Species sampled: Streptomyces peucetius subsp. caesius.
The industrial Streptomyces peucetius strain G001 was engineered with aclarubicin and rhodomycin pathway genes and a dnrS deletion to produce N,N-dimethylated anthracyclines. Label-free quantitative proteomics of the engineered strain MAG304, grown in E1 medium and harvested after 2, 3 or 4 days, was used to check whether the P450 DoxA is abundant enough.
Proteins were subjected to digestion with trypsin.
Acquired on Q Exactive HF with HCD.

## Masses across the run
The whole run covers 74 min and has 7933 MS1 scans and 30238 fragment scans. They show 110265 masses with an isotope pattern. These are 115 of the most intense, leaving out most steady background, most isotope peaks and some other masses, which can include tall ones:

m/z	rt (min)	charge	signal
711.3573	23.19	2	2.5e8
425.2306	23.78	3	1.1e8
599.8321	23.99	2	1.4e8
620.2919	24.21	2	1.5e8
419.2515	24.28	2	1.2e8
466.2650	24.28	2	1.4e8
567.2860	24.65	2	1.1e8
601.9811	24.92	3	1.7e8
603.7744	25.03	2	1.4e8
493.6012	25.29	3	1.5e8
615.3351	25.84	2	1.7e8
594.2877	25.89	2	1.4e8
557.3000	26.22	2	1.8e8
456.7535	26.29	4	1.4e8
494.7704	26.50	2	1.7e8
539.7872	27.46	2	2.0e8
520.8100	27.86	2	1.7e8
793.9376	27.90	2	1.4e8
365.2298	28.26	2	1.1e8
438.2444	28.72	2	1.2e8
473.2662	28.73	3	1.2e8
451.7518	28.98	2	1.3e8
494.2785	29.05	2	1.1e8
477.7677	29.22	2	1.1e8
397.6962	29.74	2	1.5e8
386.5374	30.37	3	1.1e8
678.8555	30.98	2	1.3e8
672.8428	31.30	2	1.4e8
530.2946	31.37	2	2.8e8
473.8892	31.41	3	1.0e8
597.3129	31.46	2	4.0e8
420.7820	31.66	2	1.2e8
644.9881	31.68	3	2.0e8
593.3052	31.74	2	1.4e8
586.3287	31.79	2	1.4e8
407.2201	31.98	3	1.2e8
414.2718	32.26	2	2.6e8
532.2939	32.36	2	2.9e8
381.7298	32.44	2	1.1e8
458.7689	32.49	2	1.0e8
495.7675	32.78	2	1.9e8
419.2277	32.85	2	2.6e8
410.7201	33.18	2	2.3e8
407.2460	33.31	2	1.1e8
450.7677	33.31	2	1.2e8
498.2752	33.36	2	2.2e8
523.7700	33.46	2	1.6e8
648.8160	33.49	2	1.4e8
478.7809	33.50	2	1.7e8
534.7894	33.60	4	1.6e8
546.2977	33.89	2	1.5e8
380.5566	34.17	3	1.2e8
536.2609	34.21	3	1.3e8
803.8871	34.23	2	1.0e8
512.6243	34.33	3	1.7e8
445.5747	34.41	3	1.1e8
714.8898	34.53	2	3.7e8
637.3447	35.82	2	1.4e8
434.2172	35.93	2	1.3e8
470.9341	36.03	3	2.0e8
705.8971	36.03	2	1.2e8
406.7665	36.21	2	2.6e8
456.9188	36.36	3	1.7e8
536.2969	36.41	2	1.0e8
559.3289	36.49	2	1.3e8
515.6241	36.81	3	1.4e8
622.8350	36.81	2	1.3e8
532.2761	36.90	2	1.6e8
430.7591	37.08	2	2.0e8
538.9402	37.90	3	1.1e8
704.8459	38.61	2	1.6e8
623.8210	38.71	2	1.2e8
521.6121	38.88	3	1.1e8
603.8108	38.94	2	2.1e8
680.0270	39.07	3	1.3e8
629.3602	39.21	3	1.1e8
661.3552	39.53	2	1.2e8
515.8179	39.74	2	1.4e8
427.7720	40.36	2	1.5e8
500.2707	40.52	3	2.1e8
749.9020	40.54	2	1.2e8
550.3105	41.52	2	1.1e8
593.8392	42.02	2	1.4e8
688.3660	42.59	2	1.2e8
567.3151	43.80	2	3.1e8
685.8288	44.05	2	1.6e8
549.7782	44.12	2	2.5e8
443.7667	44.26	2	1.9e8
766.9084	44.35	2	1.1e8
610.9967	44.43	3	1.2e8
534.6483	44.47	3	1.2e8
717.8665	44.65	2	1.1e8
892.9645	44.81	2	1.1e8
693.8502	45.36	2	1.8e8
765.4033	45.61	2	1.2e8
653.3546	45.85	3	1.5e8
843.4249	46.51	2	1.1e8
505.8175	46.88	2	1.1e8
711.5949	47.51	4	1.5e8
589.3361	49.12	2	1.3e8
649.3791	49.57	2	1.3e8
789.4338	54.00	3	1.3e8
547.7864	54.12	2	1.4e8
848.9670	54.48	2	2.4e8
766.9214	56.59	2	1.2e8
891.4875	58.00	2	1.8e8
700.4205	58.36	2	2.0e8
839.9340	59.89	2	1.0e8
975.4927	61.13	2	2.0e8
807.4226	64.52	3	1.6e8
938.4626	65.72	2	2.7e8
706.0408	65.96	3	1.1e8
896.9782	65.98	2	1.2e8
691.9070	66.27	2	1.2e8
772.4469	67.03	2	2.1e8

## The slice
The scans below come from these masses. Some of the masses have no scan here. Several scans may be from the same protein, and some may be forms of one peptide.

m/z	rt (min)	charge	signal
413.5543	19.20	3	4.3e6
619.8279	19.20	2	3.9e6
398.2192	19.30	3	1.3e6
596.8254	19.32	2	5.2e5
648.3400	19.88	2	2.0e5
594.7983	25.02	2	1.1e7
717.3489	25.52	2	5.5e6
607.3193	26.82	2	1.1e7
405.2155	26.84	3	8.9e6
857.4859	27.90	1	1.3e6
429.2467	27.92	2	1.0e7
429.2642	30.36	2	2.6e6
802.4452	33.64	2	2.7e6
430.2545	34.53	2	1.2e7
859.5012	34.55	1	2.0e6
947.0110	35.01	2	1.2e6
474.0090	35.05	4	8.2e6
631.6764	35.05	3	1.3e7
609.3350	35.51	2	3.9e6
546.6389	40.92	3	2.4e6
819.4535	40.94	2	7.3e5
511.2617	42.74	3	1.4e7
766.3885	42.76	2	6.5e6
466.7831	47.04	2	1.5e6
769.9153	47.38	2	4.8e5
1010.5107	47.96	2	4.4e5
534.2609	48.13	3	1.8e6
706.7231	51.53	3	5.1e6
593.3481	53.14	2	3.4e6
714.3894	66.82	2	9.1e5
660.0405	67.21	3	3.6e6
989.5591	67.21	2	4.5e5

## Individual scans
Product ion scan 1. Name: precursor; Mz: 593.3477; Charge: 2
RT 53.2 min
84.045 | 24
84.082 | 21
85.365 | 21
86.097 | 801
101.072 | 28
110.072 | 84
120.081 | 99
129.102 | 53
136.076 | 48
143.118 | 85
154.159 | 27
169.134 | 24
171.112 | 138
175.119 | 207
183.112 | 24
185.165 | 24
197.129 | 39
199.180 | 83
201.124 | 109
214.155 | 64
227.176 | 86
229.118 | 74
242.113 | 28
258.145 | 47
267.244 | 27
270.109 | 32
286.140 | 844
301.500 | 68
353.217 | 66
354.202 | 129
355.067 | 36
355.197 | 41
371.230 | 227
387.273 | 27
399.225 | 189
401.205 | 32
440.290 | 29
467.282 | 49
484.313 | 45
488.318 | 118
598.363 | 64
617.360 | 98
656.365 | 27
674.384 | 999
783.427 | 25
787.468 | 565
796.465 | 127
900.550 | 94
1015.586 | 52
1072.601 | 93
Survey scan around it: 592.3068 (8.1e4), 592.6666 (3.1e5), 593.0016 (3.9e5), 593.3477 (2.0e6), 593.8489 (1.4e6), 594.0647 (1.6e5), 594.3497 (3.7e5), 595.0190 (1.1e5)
Leading candidate: LGDLLGETLVR
P(correct): 99%
Not ruled out: none in contention
Assigned peaks: 175.119 = y1 +R, 387.273 = y3 +LV, 488.318 = y4 +T, 617.360 = y5 +E, 674.384 = y6 +G, 787.468 = y7 +L, 900.550 = y8 +L, 1015.586 = y9 +D, 1072.601 = y10 +G, 171.112 = b2 +LG, 286.140 = b3 +D, 399.225 = b4 +L, 656.365 = y6-18, 143.118 = a2, 258.145 = a3, 371.230 = a4, 199.180 = int. LL-28, 201.124 = int. DL-28, 227.176 = int. LL, 229.118 = int. DL, 401.205 = int. LGET, 84.045 = Imm-E-18, 86.097 = Imm-L/I

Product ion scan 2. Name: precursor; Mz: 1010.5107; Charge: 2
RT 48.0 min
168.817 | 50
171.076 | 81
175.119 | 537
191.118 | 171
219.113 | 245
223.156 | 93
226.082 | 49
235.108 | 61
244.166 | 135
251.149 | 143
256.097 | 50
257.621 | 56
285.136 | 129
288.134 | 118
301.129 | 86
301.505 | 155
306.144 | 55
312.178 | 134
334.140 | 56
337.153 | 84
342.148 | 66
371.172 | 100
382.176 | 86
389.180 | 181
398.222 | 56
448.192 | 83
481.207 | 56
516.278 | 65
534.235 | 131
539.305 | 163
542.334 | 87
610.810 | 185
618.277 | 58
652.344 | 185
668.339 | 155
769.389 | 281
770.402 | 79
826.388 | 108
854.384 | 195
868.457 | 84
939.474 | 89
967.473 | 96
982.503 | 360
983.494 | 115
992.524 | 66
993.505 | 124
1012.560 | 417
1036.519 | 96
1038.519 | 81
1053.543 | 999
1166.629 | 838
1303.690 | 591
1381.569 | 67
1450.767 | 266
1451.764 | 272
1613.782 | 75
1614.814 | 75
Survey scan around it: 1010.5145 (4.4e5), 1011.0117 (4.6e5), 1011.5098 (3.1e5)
Leading candidate: AFSTYFHLANVTEQVHR
P(correct): 99%
Not ruled out: none in contention
Assigned peaks: 175.119 = y1 +R, 312.178 = y2 +H, 539.305 = y4 +QV, 668.339 = y5 +E, 769.389 = y6 +T, 868.457 = y7 +V, 982.503 = y8 +N, 1053.543 = y9 +A, 1166.629 = y10 +L, 1303.690 = y11 +H, 652.344 = y11^2, 1450.767 = y12 +F, 219.113 = b2 +AF, 306.144 = b3 +S, 854.384 = b7, 967.473 = b8 +L, 1038.519 = b9 +A, 1036.519 = y9-17, 288.134 = b3-18, 389.180 = b4-18, 191.118 = a2, 826.388 = a7, 939.474 = a8, 223.156 = int. HL-28, 235.108 = int. FS, 251.149 = int. HL, 285.136 = int. FH, 1451.764 = y12 13C

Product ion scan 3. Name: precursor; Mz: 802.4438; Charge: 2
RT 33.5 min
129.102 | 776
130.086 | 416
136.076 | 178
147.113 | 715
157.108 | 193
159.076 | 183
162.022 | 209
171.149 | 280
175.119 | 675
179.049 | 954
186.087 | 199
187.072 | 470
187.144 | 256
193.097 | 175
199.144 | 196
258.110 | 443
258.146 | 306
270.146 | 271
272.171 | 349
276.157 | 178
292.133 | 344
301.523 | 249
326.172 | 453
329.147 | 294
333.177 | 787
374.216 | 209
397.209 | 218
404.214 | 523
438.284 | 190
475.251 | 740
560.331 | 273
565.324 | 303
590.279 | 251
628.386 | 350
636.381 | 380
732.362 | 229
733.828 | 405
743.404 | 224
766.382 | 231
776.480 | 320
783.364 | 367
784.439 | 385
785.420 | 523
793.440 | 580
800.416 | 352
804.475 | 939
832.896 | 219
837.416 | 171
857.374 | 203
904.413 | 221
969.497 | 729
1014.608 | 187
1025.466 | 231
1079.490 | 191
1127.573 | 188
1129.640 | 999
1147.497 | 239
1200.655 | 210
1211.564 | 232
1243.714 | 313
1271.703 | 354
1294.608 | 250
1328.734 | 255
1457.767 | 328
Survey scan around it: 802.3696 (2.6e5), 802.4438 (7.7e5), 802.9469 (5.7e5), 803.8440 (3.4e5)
Leading candidate: RPLAPTPAPLDAAGEK
P(correct): 99%
Not ruled out: none in contention
Assigned peaks: 147.113 = y1 +K, 276.157 = y2 +E, 333.177 = y3 +G, 404.214 = y4 +A, 475.251 = y5 +A, 590.279 = y6 +D, 800.416 = y8 +PL, 438.284 = b4, 636.381 = b6 +PT, 804.475 = b8 +PA, 1014.608 = b10 +PL, 1129.640 = b11 +D, 565.324 = b11^2, 1271.703 = b13 +AA, 1328.734 = b14 +G, 1457.767 = b15 +E, 129.102 = y1-18, 130.086 = y1-17, 258.146 = y2-18, 776.480 = a8, 1243.714 = a13, 793.440 = precursor-18^2, 258.110 = int. DAA, 270.146 = int. APT, 326.172 = int. PLD, 329.147 = int. AAGE, 397.209 = int. APLD

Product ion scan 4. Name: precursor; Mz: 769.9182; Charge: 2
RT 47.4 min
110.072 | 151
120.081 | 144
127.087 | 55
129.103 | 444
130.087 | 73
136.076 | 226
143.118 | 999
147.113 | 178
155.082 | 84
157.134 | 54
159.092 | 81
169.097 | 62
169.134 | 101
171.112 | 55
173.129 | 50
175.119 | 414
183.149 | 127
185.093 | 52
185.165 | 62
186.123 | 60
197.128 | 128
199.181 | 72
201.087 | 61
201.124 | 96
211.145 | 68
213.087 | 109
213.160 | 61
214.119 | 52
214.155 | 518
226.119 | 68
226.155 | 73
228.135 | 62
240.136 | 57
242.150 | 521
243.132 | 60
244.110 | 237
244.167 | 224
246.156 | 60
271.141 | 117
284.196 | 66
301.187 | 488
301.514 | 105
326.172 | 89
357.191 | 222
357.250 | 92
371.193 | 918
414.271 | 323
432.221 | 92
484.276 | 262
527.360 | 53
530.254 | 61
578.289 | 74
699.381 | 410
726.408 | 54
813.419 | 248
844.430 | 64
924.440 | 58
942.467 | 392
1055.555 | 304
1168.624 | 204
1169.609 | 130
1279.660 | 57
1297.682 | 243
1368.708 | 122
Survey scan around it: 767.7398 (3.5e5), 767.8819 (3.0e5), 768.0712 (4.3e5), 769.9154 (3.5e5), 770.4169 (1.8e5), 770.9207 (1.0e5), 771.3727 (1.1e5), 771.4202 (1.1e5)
Leading candidate: (cam)-IAELLENPGIAADR
P(correct): 85%
Not ruled out: none in contention
Assigned peaks: 175.119 = y1 +R, 432.221 = y4 +AAD, 699.381 = y7 +PGI, 813.419 = y8 +N, 942.467 = y9 +E, 1055.555 = y10 +L, 1168.624 = y11 +L, 1297.682 = y12 +E, 1368.708 = y13 +A, 171.112 = b1 +(cam)-I, 242.150 = b2 +A, 371.193 = b3 +E, 484.276 = b4 +L, 726.408 = b6 +LE, 924.440 = y9-18, 1279.660 = y12-18, 143.118 = a1, 214.155 = a2, 127.087 = int. PG-28, 155.082 = int. PG, 201.087 = int. AE, 243.132 = int. EL

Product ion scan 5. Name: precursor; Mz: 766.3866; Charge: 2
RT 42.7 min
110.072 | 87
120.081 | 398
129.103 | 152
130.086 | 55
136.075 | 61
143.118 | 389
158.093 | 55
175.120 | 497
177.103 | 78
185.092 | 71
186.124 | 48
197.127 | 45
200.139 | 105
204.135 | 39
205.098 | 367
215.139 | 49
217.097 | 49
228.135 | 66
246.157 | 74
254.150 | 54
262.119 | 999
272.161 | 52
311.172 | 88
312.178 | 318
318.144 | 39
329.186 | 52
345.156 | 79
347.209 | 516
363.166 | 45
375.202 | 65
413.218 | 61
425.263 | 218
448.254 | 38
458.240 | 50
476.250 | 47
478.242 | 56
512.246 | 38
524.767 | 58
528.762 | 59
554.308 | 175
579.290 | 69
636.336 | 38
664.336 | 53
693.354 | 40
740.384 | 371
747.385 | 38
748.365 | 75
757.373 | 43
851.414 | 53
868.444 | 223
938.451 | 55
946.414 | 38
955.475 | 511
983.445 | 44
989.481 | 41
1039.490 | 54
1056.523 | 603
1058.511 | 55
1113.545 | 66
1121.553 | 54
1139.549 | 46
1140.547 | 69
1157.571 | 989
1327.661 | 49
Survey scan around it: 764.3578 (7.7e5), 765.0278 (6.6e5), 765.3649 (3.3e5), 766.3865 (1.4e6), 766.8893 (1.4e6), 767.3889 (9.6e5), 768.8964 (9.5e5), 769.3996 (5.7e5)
Leading candidate: FGGITTSQWEIHR
P(correct): 99%
Not ruled out: none in contention
Assigned peaks: 175.120 = y1 +R, 312.178 = y2 +H, 425.263 = y3 +I, 554.308 = y4 +E, 740.384 = y5 +W, 868.444 = y6 +Q, 955.475 = y7 +S, 478.242 = y7^2, 1056.523 = y8 +T, 528.762 = y8^2, 1157.571 = y9 +T, 579.290 = y9^2, 205.098 = b2 +FG, 262.119 = b3 +G, 375.202 = b4 +I, 476.250 = b5 +T, 664.336 = b7 +TS, 158.093 = y1-17, 851.414 = y6-17, 938.451 = y7-17, 1039.490 = y8-17, 1140.547 = y9-17, 458.240 = b5-18, 177.103 = a2, 347.209 = a4, 448.254 = a5, 636.336 = a7, 197.127 = int. IT-18, 215.139 = int. IT, 228.135 = int. GGI, 254.150 = int. GIT-18, 272.161 = int. GIT, 110.072 = Imm-H, 120.081 = Imm-F

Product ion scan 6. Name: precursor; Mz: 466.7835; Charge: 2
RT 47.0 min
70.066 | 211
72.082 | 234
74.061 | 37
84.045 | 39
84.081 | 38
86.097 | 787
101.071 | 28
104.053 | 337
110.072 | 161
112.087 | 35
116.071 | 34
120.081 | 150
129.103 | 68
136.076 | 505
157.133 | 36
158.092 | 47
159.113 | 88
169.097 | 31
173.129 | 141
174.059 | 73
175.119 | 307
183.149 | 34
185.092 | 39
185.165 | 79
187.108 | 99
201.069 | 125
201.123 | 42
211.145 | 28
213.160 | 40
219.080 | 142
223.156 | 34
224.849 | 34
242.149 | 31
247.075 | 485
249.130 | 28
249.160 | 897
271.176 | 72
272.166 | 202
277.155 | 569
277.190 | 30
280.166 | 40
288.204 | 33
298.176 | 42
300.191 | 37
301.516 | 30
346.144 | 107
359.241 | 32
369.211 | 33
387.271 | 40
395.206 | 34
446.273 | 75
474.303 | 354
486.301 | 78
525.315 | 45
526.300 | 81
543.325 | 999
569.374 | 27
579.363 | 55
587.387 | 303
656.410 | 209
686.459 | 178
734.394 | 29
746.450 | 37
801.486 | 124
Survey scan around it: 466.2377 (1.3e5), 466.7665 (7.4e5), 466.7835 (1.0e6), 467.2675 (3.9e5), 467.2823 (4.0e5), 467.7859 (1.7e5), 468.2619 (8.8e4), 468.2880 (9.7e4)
Leading candidate: YLIPSLAR
P(correct): 95%
Not ruled out: none in contention
Assigned peaks: 175.119 = y1 +R, 359.241 = y3 +LA, 446.273 = y4 +S, 543.325 = y5 +P, 272.166 = y5^2, 656.410 = y6 +I, 277.155 = b2 +YL, 158.092 = y1-17, 525.315 = y5-18, 526.300 = y5-17, 249.160 = a2, 173.129 = int. SL-28, 183.149 = int. IP-28, 185.092 = int. PS, 201.123 = int. SL, 211.145 = int. IP, 280.166 = int. IPS-18, 298.176 = int. IPS, 369.211 = int. PSLA, 70.066 = Imm-P, 86.097 = Imm-L/I, 112.087 = Imm-R-17, 136.076 = Imm-Y
Probably co-isolated: MDVISVIR, 2+, precursor 466.77. Ions: 247.075 = b2, 288.204 = y2, 346.144 = b3, 387.271 = y3, 474.303 = y4, 587.387 = y5, 686.459 = y6, 801.486 = y7

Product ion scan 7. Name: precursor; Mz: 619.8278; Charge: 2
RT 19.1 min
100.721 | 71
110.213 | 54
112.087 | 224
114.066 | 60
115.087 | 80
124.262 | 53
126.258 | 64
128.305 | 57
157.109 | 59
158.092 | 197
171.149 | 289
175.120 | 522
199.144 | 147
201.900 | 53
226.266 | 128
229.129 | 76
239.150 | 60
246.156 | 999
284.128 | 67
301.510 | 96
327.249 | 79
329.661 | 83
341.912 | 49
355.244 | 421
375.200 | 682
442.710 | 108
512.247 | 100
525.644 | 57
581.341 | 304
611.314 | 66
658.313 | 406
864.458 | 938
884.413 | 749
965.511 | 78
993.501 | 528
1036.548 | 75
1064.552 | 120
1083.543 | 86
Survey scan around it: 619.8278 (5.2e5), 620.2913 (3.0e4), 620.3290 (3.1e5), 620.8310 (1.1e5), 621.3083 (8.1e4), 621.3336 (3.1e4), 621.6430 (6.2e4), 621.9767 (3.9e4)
Leading candidate: VVRPEPADEAR
P(correct): 99%
Not ruled out: none in contention
Assigned peaks: 175.120 = y1 +R, 246.156 = y2 +A, 375.200 = y3 +E, 658.313 = y6 +PAD, 329.661 = y6^2, 884.413 = y8 +PE, 442.710 = y8^2, 199.144 = b2 +VV, 355.244 = b3 +R, 581.341 = b5 +PE, 864.458 = b8 +PAD, 993.501 = b9 +E, 1064.552 = b10 +A, 157.109 = y1-18, 158.092 = y1-17, 229.129 = y2-17, 512.247 = y9-17^2, 171.149 = a2, 327.249 = a3, 965.511 = a9, 1036.548 = a10, 611.314 = precursor-17^2, 112.087 = Imm-R-17

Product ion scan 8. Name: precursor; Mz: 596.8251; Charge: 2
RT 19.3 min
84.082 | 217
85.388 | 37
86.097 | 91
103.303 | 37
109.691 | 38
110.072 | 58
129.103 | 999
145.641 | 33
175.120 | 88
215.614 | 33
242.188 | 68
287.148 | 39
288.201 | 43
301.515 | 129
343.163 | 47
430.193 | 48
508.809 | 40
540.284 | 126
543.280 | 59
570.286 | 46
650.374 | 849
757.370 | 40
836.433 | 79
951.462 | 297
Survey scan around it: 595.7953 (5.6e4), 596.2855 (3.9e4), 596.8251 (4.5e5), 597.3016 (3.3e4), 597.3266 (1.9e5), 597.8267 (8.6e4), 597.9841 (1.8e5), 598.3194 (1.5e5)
Leading candidate: LKDADPQHLR
P(correct): 99%
Not ruled out: none in contention
Assigned peaks: 175.120 = y1 +R, 288.201 = y2 +L, 650.374 = y5 +PQH, 836.433 = y7 +AD, 951.462 = y8 +D, 540.284 = y9^2 +K, 242.188 = b2 +LK, 543.280 = b5 +DAD, 430.193 = int. KDAD, 84.082 = Imm-K-17, 86.097 = Imm-L/I, 110.072 = Imm-H

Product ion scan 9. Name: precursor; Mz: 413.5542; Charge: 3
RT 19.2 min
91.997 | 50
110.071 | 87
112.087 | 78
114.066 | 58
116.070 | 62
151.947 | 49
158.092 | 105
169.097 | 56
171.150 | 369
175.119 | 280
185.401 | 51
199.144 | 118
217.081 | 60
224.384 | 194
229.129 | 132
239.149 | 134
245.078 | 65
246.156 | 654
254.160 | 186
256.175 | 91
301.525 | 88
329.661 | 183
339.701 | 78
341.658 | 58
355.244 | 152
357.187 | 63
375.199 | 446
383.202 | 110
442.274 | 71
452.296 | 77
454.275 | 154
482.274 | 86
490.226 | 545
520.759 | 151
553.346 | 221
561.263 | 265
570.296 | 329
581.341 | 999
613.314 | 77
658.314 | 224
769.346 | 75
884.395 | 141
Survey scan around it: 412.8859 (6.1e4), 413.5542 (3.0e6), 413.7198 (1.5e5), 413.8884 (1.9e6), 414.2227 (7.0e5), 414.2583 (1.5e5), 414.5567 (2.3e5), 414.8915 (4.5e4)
The same neutral mass as scan 7, at another charge and at about the same time. The peaks in common include that scan's b2, b3, b5, y1, y2, y3, y6 and y6^2.
Leading candidate: VVRPEPADEAR
P(correct): 99%
Not ruled out: none in contention
Assigned peaks: 175.119 = y1 +R, 246.156 = y2 +A, 375.199 = y3 +E, 490.226 = y4 +D, 561.263 = y5 +A, 658.314 = y6 +P, 329.661 = y6^2, 520.759 = y9^2 +RPE, 570.296 = y10^2 +V, 199.144 = b2 +VV, 355.244 = b3 +R, 452.296 = b4 +P, 581.341 = b5 +E, 339.701 = b6^2 +P, 158.092 = y1-17, 229.129 = y2-17, 357.187 = y3-18, 769.346 = y7-18, 171.150 = a2, 553.346 = a5, 169.097 = int. PA, 217.081 = int. DE-28, 245.078 = int. DE, 254.160 = int. RP, 256.175 = int. VR, 383.202 = int. RPE, 482.274 = int. VRPE, 112.087 = Imm-R-17

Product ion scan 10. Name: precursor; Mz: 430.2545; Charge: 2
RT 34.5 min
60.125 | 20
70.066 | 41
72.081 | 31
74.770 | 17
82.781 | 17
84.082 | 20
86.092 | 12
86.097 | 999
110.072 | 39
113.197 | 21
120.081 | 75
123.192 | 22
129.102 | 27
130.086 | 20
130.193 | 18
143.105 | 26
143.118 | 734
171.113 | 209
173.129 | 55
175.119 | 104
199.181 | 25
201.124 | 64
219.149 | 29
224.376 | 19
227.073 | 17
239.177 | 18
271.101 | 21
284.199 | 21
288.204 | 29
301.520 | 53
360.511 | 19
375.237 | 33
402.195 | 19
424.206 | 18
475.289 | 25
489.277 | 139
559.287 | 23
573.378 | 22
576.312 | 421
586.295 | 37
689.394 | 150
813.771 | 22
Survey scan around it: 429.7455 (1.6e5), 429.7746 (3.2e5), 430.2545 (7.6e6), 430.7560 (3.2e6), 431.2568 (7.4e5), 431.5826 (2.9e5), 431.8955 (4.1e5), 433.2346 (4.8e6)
Leading candidate: GLLSNSIR
P(correct): 99%
Not ruled out: none in contention
Assigned peaks: 175.119 = y1 +R, 288.204 = y2 +I, 375.237 = y3 +S, 489.277 = y4 +N, 576.312 = y5 +S, 689.394 = y6 +L, 171.113 = b2 +GL, 284.199 = b3 +L, 559.287 = y5-17, 143.118 = a2, 173.129 = int. LS-28, 201.124 = int. LS, 86.097 = Imm-L/I

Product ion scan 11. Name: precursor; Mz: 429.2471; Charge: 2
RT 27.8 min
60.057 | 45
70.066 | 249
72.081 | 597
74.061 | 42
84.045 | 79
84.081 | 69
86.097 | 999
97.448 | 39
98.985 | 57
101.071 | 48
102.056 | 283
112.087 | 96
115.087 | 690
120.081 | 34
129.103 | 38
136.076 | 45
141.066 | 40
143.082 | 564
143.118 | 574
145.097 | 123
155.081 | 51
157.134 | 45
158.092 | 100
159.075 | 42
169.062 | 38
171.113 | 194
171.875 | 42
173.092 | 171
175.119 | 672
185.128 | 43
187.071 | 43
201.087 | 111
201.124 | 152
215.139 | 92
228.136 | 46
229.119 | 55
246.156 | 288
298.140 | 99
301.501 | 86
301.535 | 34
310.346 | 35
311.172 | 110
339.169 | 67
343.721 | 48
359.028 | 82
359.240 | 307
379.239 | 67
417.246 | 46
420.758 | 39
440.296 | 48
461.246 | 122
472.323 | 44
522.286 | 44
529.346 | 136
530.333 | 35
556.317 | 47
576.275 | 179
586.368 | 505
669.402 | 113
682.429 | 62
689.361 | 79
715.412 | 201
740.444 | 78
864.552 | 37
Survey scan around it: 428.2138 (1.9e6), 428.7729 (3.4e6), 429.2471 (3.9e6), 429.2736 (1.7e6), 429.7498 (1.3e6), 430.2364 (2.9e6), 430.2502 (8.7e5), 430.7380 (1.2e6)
Leading candidate: AAEGGLLAR
P(correct): 99%
Not ruled out: none in contention
Assigned peaks: 175.119 = y1 +R, 246.156 = y2 +A, 359.240 = y3 +L, 472.323 = y4 +L, 529.346 = y5 +G, 586.368 = y6 +G, 715.412 = y7 +E, 143.082 = b2 +AA, 158.092 = y1-17, 115.087 = a2, 143.118 = int. GL-28, 157.134 = int. LA-28, 159.075 = int. EG-28, 169.062 = int. EG-18, 171.113 = int. GL, 173.092 = int. AE-28, 185.128 = int. LA, 187.071 = int. EG, 201.087 = int. AE, 228.136 = int. GGL, 84.045 = Imm-E-18, 86.097 = Imm-L/I, 102.056 = Imm-E, 112.087 = Imm-R-17

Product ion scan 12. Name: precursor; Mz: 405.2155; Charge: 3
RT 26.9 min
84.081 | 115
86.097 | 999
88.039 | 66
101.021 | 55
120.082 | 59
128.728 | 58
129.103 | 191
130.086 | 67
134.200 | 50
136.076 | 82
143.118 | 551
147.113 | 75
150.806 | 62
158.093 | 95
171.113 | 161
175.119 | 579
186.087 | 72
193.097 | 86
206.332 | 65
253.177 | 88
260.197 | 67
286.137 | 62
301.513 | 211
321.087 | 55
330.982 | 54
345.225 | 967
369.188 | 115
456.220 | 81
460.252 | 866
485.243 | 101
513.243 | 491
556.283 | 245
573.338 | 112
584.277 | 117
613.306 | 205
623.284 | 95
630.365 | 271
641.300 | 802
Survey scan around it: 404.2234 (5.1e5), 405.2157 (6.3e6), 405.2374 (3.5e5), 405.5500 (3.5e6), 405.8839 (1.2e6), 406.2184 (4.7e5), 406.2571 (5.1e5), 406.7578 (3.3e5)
Leading candidate: RPDSGAGLDGLR
P(correct): 99%
Not ruled out: none in contention
Assigned peaks: 175.119 = y1 +R, 345.225 = y3 +GL, 460.252 = y4 +D, 573.338 = y5 +L, 630.365 = y6 +G, 369.188 = b3 +RPD, 456.220 = b4 +S, 513.243 = b5 +G, 584.277 = b6 +A, 641.300 = b7 +G, 158.093 = y1-17, 623.284 = b7-18, 556.283 = a6, 613.306 = a7, 143.118 = int. GL-28, 171.113 = int. GL, 186.087 = int. GAG, 86.097 = Imm-L/I, 88.039 = Imm-D

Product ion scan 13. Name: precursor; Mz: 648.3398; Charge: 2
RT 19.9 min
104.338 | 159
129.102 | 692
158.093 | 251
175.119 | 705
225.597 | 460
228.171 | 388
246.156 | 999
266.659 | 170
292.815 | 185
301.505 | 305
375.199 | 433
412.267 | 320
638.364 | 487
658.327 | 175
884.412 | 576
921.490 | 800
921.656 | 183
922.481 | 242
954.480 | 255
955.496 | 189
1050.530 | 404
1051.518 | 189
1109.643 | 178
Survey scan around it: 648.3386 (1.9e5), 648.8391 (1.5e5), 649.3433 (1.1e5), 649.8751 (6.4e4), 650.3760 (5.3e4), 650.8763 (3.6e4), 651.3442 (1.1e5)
Against scan 7, the neutral mass is about 57.02 Da heavier. Shared peaks include scan 7's y1, y2, y3 and y8. Shifted by that mass: that scan's b3 to 412.267, b5 to 638.364, b9 to 1050.530.
Leading candidate: (cam)-VVRPEPADEAR
P(correct): 70%
Not ruled out: none in contention
Assigned peaks: 175.119 = y1 +R, 246.156 = y2 +A, 375.199 = y3 +E, 884.412 = y8, 412.267 = b3 +(cam)-VVR, 638.364 = b5 +PE, 1050.530 = b9, 158.093 = y1-17, 129.102 = a1, 228.171 = a2

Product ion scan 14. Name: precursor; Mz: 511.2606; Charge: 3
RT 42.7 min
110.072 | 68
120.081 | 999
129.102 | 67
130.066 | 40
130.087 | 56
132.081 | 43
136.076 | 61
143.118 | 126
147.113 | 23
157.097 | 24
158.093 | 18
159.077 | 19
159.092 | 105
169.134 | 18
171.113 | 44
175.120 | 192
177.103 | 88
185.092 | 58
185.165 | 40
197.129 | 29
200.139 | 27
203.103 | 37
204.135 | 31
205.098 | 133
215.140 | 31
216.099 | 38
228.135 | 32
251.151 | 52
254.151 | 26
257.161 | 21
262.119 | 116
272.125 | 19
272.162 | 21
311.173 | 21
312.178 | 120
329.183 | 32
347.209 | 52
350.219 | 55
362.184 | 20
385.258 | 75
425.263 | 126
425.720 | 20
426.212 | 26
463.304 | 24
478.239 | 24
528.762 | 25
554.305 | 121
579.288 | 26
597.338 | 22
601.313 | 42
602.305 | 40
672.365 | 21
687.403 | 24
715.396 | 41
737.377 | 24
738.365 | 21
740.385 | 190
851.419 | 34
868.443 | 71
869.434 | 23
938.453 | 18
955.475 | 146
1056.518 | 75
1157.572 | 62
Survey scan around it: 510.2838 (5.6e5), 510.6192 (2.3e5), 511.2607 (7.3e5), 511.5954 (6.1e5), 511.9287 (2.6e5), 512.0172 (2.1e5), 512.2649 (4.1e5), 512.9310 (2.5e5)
The same neutral mass as scan 5, in a different charge state and at about the same time. The peaks in common include that scan's y5, y6, y7, y7^2, y8, y8^2, y9 and y9^2.
Leading candidate: FGGITTSQWEIHR
P(correct): 99%
Not ruled out: none in contention
Assigned peaks: 175.120 = y1 +R, 312.178 = y2 +H, 425.263 = y3 +I, 554.305 = y4 +E, 740.385 = y5 +W, 868.443 = y6 +Q, 955.475 = y7 +S, 478.239 = y7^2, 1056.518 = y8 +T, 528.762 = y8^2, 1157.572 = y9 +T, 579.288 = y9^2, 205.098 = b2 +FG, 262.119 = b3 +G, 158.093 = y1-17, 362.184 = y5-17^2, 851.419 = y6-17, 425.720 = y6-18^2, 426.212 = y6-17^2, 938.453 = y7-17, 177.103 = a2, 143.118 = int. GI-28, 171.113 = int. GI, 185.092 = int. TT-18, 197.129 = int. IT-18, 203.103 = int. TT, 215.140 = int. IT, 216.099 = int. SQ, 228.135 = int. GGI, 251.151 = int. IH, 254.151 = int. GIT-18, 272.162 = int. GIT, 329.183 = int. GGIT, 110.072 = Imm-H, 120.081 = Imm-F, 159.092 = Imm-W

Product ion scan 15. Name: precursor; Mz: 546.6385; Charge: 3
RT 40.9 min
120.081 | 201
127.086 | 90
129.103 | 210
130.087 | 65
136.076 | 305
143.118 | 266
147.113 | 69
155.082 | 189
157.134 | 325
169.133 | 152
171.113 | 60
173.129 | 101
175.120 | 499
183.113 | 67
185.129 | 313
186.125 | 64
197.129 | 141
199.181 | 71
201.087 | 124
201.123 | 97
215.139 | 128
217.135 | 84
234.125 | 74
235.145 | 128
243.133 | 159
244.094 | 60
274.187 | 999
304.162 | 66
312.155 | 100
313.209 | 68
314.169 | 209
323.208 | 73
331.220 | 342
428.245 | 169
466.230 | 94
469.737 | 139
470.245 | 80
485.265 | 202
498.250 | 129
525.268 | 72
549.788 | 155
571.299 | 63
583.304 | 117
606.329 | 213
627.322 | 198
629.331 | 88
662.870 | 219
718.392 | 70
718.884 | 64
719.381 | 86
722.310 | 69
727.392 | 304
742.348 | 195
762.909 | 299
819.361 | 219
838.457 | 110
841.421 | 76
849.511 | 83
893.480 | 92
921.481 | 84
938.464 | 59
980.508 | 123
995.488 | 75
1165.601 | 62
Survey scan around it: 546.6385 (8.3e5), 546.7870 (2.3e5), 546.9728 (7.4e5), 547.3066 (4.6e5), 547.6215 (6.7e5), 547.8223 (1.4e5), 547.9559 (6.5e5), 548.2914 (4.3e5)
Leading candidate: IAELLENPGIAADRR
P(correct): 99%
Not ruled out: none in contention
Assigned peaks: 175.120 = y1 +R, 331.220 = y2 +R, 428.245 = y8^2, 485.265 = y9^2 +N, 549.788 = y10^2 +E, 606.329 = y11^2 +L, 662.870 = y12^2 +L, 727.392 = y13^2 +E, 762.909 = y14^2 +A, 185.129 = b2 +IA, 314.169 = b3 +E, 313.209 = y2-18, 571.299 = y5-17, 838.457 = y8-17, 718.392 = y13-18^2, 718.884 = y13-17^2, 157.134 = a2, 525.268 = int. PGIAAD, 719.381 = y13-17^2 13C

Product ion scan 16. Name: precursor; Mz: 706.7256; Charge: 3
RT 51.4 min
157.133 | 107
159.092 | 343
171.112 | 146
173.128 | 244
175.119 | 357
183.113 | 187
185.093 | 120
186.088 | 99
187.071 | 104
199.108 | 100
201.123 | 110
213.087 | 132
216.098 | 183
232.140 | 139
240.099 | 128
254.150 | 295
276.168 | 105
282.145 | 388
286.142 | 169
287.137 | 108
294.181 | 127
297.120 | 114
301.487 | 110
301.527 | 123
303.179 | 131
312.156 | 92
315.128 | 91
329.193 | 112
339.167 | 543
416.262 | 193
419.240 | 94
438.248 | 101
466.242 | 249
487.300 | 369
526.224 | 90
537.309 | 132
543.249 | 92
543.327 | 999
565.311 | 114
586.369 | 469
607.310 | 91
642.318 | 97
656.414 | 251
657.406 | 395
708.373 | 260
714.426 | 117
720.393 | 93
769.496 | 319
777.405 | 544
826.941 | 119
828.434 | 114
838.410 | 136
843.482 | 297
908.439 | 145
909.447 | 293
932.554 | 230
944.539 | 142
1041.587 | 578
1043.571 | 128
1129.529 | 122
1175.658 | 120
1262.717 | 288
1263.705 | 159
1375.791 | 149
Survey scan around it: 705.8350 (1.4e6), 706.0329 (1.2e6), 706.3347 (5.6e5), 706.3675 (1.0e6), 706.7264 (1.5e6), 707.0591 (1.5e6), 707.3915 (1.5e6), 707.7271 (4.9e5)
Compared with scan 6, the neutral mass is about 1185.60 Da heavier. The peaks in common include that scan's y1, y5 and y6.
Leading candidate: VTEQGEVISDKYLIPSLAR
P(correct): 90%
Not ruled out: none in contention
Assigned peaks: 175.119 = y1 +R, 543.327 = y5, 656.414 = y6 +I, 769.496 = y7 +L, 932.554 = y8 +Y, 1175.658 = y10 +DK, 1262.717 = y11 +S, 1375.791 = y12 +I, 201.123 = b2 +VT, 183.113 = b2-18, 312.156 = b3-18, 828.434 = b15-17^2, 173.128 = a2, 286.142 = int. GEV, 297.120 = int. EQG-18, 315.128 = int. EQG

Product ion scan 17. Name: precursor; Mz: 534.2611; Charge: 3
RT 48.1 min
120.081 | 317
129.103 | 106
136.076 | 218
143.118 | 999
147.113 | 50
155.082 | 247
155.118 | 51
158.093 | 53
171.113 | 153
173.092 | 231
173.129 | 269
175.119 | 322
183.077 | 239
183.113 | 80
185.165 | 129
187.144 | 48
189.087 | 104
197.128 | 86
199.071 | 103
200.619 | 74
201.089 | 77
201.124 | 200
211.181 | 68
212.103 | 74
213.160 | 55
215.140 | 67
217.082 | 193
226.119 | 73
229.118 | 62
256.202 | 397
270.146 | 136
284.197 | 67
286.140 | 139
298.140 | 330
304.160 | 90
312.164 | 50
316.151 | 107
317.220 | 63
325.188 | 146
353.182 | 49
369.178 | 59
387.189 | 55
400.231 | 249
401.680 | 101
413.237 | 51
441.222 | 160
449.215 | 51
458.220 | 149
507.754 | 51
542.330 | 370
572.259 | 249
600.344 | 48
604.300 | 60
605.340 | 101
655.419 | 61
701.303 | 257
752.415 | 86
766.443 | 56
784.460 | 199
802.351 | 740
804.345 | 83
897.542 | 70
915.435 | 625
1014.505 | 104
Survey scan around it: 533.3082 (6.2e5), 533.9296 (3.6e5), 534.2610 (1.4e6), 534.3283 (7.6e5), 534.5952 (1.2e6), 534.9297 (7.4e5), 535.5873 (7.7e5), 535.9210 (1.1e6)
Leading candidate: EAGLDTVLTEMHER
P(correct): 99%
Not ruled out: none in contention
Assigned peaks: 175.119 = y1 +R, 304.160 = y2 +E, 441.222 = y3 +H, 572.259 = y4 +M, 701.303 = y5 +E, 802.351 = y6 +T, 401.680 = y6^2, 915.435 = y7 +L, 458.220 = y7^2, 1014.505 = y8 +V, 507.754 = y8^2, 201.089 = b2 +EA, 158.093 = y1-17, 449.215 = y7-18^2, 183.077 = b2-18, 353.182 = b4-18, 173.092 = a2, 286.140 = int. GLD, 298.140 = int. DTV-18, 316.151 = int. DTV, 387.189 = int. GLDT

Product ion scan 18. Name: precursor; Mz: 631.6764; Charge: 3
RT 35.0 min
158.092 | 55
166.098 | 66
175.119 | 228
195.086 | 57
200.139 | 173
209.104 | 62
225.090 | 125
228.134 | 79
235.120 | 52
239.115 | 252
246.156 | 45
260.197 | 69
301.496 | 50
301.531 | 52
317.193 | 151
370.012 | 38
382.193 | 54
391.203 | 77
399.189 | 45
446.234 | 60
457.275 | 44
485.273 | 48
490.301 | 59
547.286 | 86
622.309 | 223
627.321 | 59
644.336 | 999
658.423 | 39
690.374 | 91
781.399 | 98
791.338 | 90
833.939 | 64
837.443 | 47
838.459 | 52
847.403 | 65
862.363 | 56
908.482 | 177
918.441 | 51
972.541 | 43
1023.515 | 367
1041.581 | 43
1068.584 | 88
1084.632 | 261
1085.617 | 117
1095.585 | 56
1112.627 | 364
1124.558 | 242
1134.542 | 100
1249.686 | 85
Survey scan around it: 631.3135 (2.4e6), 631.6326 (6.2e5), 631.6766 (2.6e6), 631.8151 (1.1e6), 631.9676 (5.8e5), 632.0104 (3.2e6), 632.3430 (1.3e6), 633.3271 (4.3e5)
Leading candidate: NLNVRPVFTAHPTEAAR
P(correct): 99%
Not ruled out: none in contention
Assigned peaks: 175.119 = y1 +R, 246.156 = y2 +A, 317.193 = y3 +A, 446.234 = y4 +E, 547.286 = y5 +T, 644.336 = y6 +P, 781.399 = y7 +H, 391.203 = y7^2, 228.134 = b2 +NL, 1041.581 = b9, 1112.627 = b10 +A, 1249.686 = b11 +H, 158.092 = y1-17, 627.321 = y6-17, 382.193 = y7-18^2, 1095.585 = b10-17, 200.139 = a2, 1084.632 = a10, 209.104 = int. AH, 235.120 = int. HP, 399.189 = int. PTEA

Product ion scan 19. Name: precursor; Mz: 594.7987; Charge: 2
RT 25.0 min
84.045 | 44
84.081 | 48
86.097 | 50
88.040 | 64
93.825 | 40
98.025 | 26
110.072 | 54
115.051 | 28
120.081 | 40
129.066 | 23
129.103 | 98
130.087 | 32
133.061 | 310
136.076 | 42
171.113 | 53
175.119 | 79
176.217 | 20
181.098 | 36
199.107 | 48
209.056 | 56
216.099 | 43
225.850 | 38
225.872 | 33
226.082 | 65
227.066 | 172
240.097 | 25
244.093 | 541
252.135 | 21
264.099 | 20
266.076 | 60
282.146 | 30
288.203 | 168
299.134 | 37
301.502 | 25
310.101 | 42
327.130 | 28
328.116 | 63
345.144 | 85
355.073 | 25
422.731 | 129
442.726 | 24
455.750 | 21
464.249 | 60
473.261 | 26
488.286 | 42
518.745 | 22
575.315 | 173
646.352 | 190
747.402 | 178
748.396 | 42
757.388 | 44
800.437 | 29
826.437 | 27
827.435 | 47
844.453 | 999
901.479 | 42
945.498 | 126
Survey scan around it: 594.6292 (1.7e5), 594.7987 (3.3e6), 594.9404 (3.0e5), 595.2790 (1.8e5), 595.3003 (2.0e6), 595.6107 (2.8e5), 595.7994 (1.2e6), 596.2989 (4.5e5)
Leading candidate: DQTPTASAELR
P(correct): 99%
Not ruled out: none in contention
Assigned peaks: 175.119 = y1 +R, 288.203 = y2 +L, 488.286 = y4 +AE, 575.315 = y5 +S, 646.352 = y6 +A, 747.402 = y7 +T, 844.453 = y8 +P, 422.731 = y8^2, 945.498 = y9 +T, 473.261 = y9^2, 244.093 = b2 +DQ, 345.144 = b3 +T, 826.437 = y8-18, 827.435 = y8-17, 464.249 = y9-18^2, 226.082 = b2-18, 227.066 = b2-17, 327.130 = b3-18, 328.116 = b3-17, 88.040 = a1, 216.099 = a2, 171.113 = int. TP-28, 181.098 = int. TP-18, 199.107 = int. TP, 84.045 = Imm-E-18, 86.097 = Imm-L/I

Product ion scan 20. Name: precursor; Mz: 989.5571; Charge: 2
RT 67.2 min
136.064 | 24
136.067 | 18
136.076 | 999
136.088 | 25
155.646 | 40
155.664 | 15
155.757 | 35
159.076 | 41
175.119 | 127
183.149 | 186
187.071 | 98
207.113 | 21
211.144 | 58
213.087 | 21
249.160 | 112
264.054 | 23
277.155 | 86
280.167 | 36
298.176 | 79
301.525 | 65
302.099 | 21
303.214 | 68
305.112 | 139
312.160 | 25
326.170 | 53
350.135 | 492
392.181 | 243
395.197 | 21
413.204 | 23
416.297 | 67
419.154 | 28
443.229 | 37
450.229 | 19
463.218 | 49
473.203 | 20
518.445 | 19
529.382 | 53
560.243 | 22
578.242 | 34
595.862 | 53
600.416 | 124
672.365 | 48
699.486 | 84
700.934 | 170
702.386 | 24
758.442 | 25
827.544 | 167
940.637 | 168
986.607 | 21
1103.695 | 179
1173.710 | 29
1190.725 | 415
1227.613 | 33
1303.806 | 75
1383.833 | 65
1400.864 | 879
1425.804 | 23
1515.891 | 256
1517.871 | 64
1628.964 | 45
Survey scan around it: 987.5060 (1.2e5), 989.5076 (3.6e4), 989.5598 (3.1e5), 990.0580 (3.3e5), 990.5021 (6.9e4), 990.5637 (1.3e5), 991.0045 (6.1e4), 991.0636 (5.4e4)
Leading candidate: DAYLDPISYLQVALLKR
P(correct): 99%
Not ruled out: none in contention
Assigned peaks: 175.119 = y1 +R, 303.214 = y2 +K, 416.297 = y3 +L, 529.382 = y4 +L, 600.416 = y5 +A, 699.486 = y6 +V, 827.544 = y7 +Q, 940.637 = y8 +L, 1103.695 = y9 +Y, 1190.725 = y10 +S, 595.862 = y10^2, 1303.806 = y11 +I, 1400.864 = y12 +P, 700.934 = y12^2, 1515.891 = y13 +D, 758.442 = y13^2, 1628.964 = y14 +L, 187.071 = b2 +DA, 350.135 = b3 +Y, 463.218 = b4 +L, 578.242 = b5 +D, 1173.710 = y10-17, 1383.833 = y12-17, 560.243 = b5-18, 159.076 = a2, 183.149 = int. PI-28, 211.144 = int. PI, 213.087 = int. DP, 249.160 = int. YL-28, 277.155 = int. YL, 280.167 = int. PIS-18, 298.176 = int. PIS, 326.170 = int. LDP, 392.181 = int. YLD, 413.204 = int. DPIS, 702.386 = int. PISYLQ, 136.076 = Imm-Y

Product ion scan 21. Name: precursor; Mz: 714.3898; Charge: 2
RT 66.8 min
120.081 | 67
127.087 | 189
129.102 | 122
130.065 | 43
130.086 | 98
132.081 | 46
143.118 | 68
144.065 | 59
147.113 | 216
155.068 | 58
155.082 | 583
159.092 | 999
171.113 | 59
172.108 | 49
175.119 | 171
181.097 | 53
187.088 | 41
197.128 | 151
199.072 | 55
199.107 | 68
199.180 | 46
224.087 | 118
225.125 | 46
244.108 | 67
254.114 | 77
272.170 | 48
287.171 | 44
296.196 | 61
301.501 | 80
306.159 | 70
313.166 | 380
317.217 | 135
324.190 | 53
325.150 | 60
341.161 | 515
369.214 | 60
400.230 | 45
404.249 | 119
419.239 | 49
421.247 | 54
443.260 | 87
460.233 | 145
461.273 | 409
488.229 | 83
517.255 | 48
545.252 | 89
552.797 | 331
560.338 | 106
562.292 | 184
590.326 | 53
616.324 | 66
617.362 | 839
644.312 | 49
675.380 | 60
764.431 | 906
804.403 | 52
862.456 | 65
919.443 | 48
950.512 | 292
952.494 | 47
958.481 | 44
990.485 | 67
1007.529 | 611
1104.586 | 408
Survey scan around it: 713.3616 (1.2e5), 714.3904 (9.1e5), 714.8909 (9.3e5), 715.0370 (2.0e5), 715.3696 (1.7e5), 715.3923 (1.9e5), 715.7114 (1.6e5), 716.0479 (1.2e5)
Leading candidate: (pyro)-QIVPGWFGVGSGLK
P(correct): 99%
Not ruled out: none in contention
Assigned peaks: 147.113 = y1 +K, 317.217 = y3 +GL, 404.249 = y4 +S, 461.273 = y5 +G, 560.338 = y6 +V, 617.362 = y7 +G, 764.431 = y8 +F, 950.512 = y9 +W, 1007.529 = y10 +G, 1104.586 = y11 +P, 552.797 = y11^2, 225.125 = b2 +(pyro)-QI, 324.190 = b3 +V, 421.247 = b4 +P, 129.102 = y1-18, 130.086 = y1-17, 443.260 = y5-18, 197.128 = a2, 296.196 = a3, 127.087 = int. PG-28, 143.118 = int. GL-28, 155.082 = int. PG, 171.113 = int. GL, 244.108 = int. GW, 341.161 = int. PGW, 488.229 = int. PGWF, 545.252 = int. PGWFG, 120.081 = Imm-F, 159.092 = Imm-W

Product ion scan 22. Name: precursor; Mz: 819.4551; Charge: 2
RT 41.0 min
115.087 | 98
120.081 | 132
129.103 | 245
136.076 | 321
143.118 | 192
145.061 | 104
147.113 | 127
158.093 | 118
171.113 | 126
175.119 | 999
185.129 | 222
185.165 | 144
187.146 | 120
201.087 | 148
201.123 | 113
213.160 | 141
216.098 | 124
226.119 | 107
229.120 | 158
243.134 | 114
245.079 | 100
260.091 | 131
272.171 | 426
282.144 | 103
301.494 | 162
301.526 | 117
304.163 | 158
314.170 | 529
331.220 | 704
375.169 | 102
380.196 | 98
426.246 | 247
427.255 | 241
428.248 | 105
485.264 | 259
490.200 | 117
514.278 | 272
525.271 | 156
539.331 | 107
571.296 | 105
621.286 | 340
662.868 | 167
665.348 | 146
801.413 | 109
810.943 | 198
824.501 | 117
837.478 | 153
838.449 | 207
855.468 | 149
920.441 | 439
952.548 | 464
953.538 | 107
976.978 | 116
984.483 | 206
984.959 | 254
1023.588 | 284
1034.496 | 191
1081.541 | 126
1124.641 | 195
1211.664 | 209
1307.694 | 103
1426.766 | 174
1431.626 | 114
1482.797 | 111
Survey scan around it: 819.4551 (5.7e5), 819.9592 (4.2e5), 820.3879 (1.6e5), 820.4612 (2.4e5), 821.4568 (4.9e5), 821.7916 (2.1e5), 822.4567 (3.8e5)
The same neutral mass as scan 15, in a different charge state and at about the same time. The peaks in common include scan 15's b2, b3, y1, y2, y8^2, y9^2 and y12^2.
Leading candidate: IAELLENPGIAADRR
P(correct): 99%
Not ruled out: none in contention
Assigned peaks: 175.119 = y1 +R, 331.220 = y2 +R, 855.468 = y8, 428.248 = y8^2, 485.264 = y9^2 +N, 1211.664 = y11 +LE, 662.868 = y12^2 +L, 185.129 = b2 +IA, 314.170 = b3 +E, 427.255 = b4 +L, 1307.694 = b13, 158.093 = y1-17, 571.296 = y5-17, 837.478 = y8-18, 838.449 = y8-17, 1081.541 = y10-17, 810.943 = precursor-17^2

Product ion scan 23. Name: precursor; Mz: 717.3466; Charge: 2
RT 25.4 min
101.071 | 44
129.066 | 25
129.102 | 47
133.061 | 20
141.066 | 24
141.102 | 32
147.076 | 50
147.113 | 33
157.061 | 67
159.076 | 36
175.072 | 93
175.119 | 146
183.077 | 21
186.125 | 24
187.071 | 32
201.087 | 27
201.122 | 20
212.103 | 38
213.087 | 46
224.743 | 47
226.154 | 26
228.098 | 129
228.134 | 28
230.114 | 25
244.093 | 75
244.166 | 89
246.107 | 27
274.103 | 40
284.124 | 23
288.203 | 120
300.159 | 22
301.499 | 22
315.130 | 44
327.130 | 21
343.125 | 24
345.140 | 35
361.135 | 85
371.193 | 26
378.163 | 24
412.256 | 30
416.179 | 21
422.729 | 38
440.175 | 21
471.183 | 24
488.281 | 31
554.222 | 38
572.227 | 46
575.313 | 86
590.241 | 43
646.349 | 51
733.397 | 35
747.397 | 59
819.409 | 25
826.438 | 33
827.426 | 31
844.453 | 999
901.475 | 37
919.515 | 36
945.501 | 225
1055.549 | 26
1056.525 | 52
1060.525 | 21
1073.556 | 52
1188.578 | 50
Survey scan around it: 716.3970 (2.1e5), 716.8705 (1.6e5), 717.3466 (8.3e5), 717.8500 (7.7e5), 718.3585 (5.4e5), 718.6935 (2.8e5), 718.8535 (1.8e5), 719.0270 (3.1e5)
Against scan 19, this peptide measures about 245.10 Da heavier. Shared peaks include that scan's y2, y4, y5, y6, y7, y8, y8^2 and y9. Moved by the same mass: that scan's b3 to 590.241 (b6 here).
Leading candidate: SSADQTPTASAELR
P(correct): 99%
Not ruled out: none in contention
Assigned peaks: 175.119 = y1 +R, 288.203 = y2 +L, 488.281 = y4 +AE, 575.313 = y5 +S, 646.349 = y6 +A, 747.397 = y7 +T, 844.453 = y8 +P, 422.729 = y8^2, 945.501 = y9 +T, 1073.556 = y10 +Q, 1188.578 = y11 +D, 175.072 = b2 +SS, 246.107 = b3 +A, 361.135 = b4 +D, 590.241 = b6 +QT, 826.438 = y8-18, 827.426 = y8-17, 1055.549 = y10-18, 1056.525 = y10-17, 157.061 = b2-18, 228.098 = b3-18, 343.125 = b4-18, 471.183 = b5-18, 572.227 = b6-18, 147.076 = a2, 141.066 = int. SA-18, 159.076 = int. SA, 183.077 = int. AE-18, 187.071 = int. AD, 201.087 = int. AE, 212.103 = int. QT-18, 230.114 = int. QT, 244.093 = int. DQ, 274.103 = int. SAD, 315.130 = int. ADQ, 327.130 = int. DQT-18, 345.140 = int. DQT, 371.193 = int. TPTA, 416.179 = int. ADQT, 101.071 = Imm-Q

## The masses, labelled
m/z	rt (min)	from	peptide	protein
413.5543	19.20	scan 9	VVRPEPADEAR	ppc
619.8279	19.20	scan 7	VVRPEPADEAR	ppc
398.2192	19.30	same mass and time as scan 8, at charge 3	LKDADPQHLR	ppc
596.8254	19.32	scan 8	LKDADPQHLR	ppc
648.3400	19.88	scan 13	(cam)-VVRPEPADEAR (uncertain)	ppc, if the peptide is right
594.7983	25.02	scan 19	DQTPTASAELR	ppc
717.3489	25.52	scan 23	SSADQTPTASAELR	ppc
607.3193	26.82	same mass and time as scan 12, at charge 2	RPDSGAGLDGLR	ppc
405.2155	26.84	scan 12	RPDSGAGLDGLR	ppc
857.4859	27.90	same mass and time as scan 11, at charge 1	AAEGGLLAR	ppc
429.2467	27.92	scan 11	AAEGGLLAR	ppc
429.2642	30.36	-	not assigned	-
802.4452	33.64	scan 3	RPLAPTPAPLDAAGEK	ppc
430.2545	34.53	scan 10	GLLSNSIR	ppc
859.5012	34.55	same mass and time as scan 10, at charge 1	GLLSNSIR	ppc
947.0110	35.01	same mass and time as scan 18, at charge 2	NLNVRPVFTAHPTEAAR	ppc
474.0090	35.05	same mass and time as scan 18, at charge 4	NLNVRPVFTAHPTEAAR	ppc
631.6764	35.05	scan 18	NLNVRPVFTAHPTEAAR	ppc
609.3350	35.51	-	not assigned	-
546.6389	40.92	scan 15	IAELLENPGIAADRR	ppc
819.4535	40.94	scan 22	IAELLENPGIAADRR	ppc
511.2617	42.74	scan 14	FGGITTSQWEIHR	ppc
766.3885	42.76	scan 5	FGGITTSQWEIHR	ppc
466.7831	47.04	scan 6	YLIPSLAR	ppc
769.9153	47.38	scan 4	(cam)-IAELLENPGIAADR	ppc
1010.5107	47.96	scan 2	AFSTYFHLANVTEQVHR	ppc
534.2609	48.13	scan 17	EAGLDTVLTEMHER	ppc
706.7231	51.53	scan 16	VTEQGEVISDKYLIPSLAR	ppc
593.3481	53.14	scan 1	LGDLLGETLVR	ppc
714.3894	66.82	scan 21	(pyro)-QIVPGWFGVGSGLK	ppc
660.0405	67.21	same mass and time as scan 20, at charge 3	DAYLDPISYLQVALLKR	ppc
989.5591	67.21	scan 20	DAYLDPISYLQVALLKR	ppc

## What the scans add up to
- Scans 1, 2, 3, 4, 5, 6, 7, 8, 9, 10, 11, 12, 14, 15, 16, 17, 18, 19, 20, 21, 22 and 23: 19 peptides of Phosphoenolpyruvate carboxylase (ppc, A0ABY6I6E5). These scans cover residues 2-15, 21-31, 73-89, 98-106, 111-120, 125-141, 151-165, 186-196, 280-287, 446-461, 568-580, 631-649, 728-739, 752-765, 769-782 and 859-875 of its 909 residues. Scan 13 may belong here too.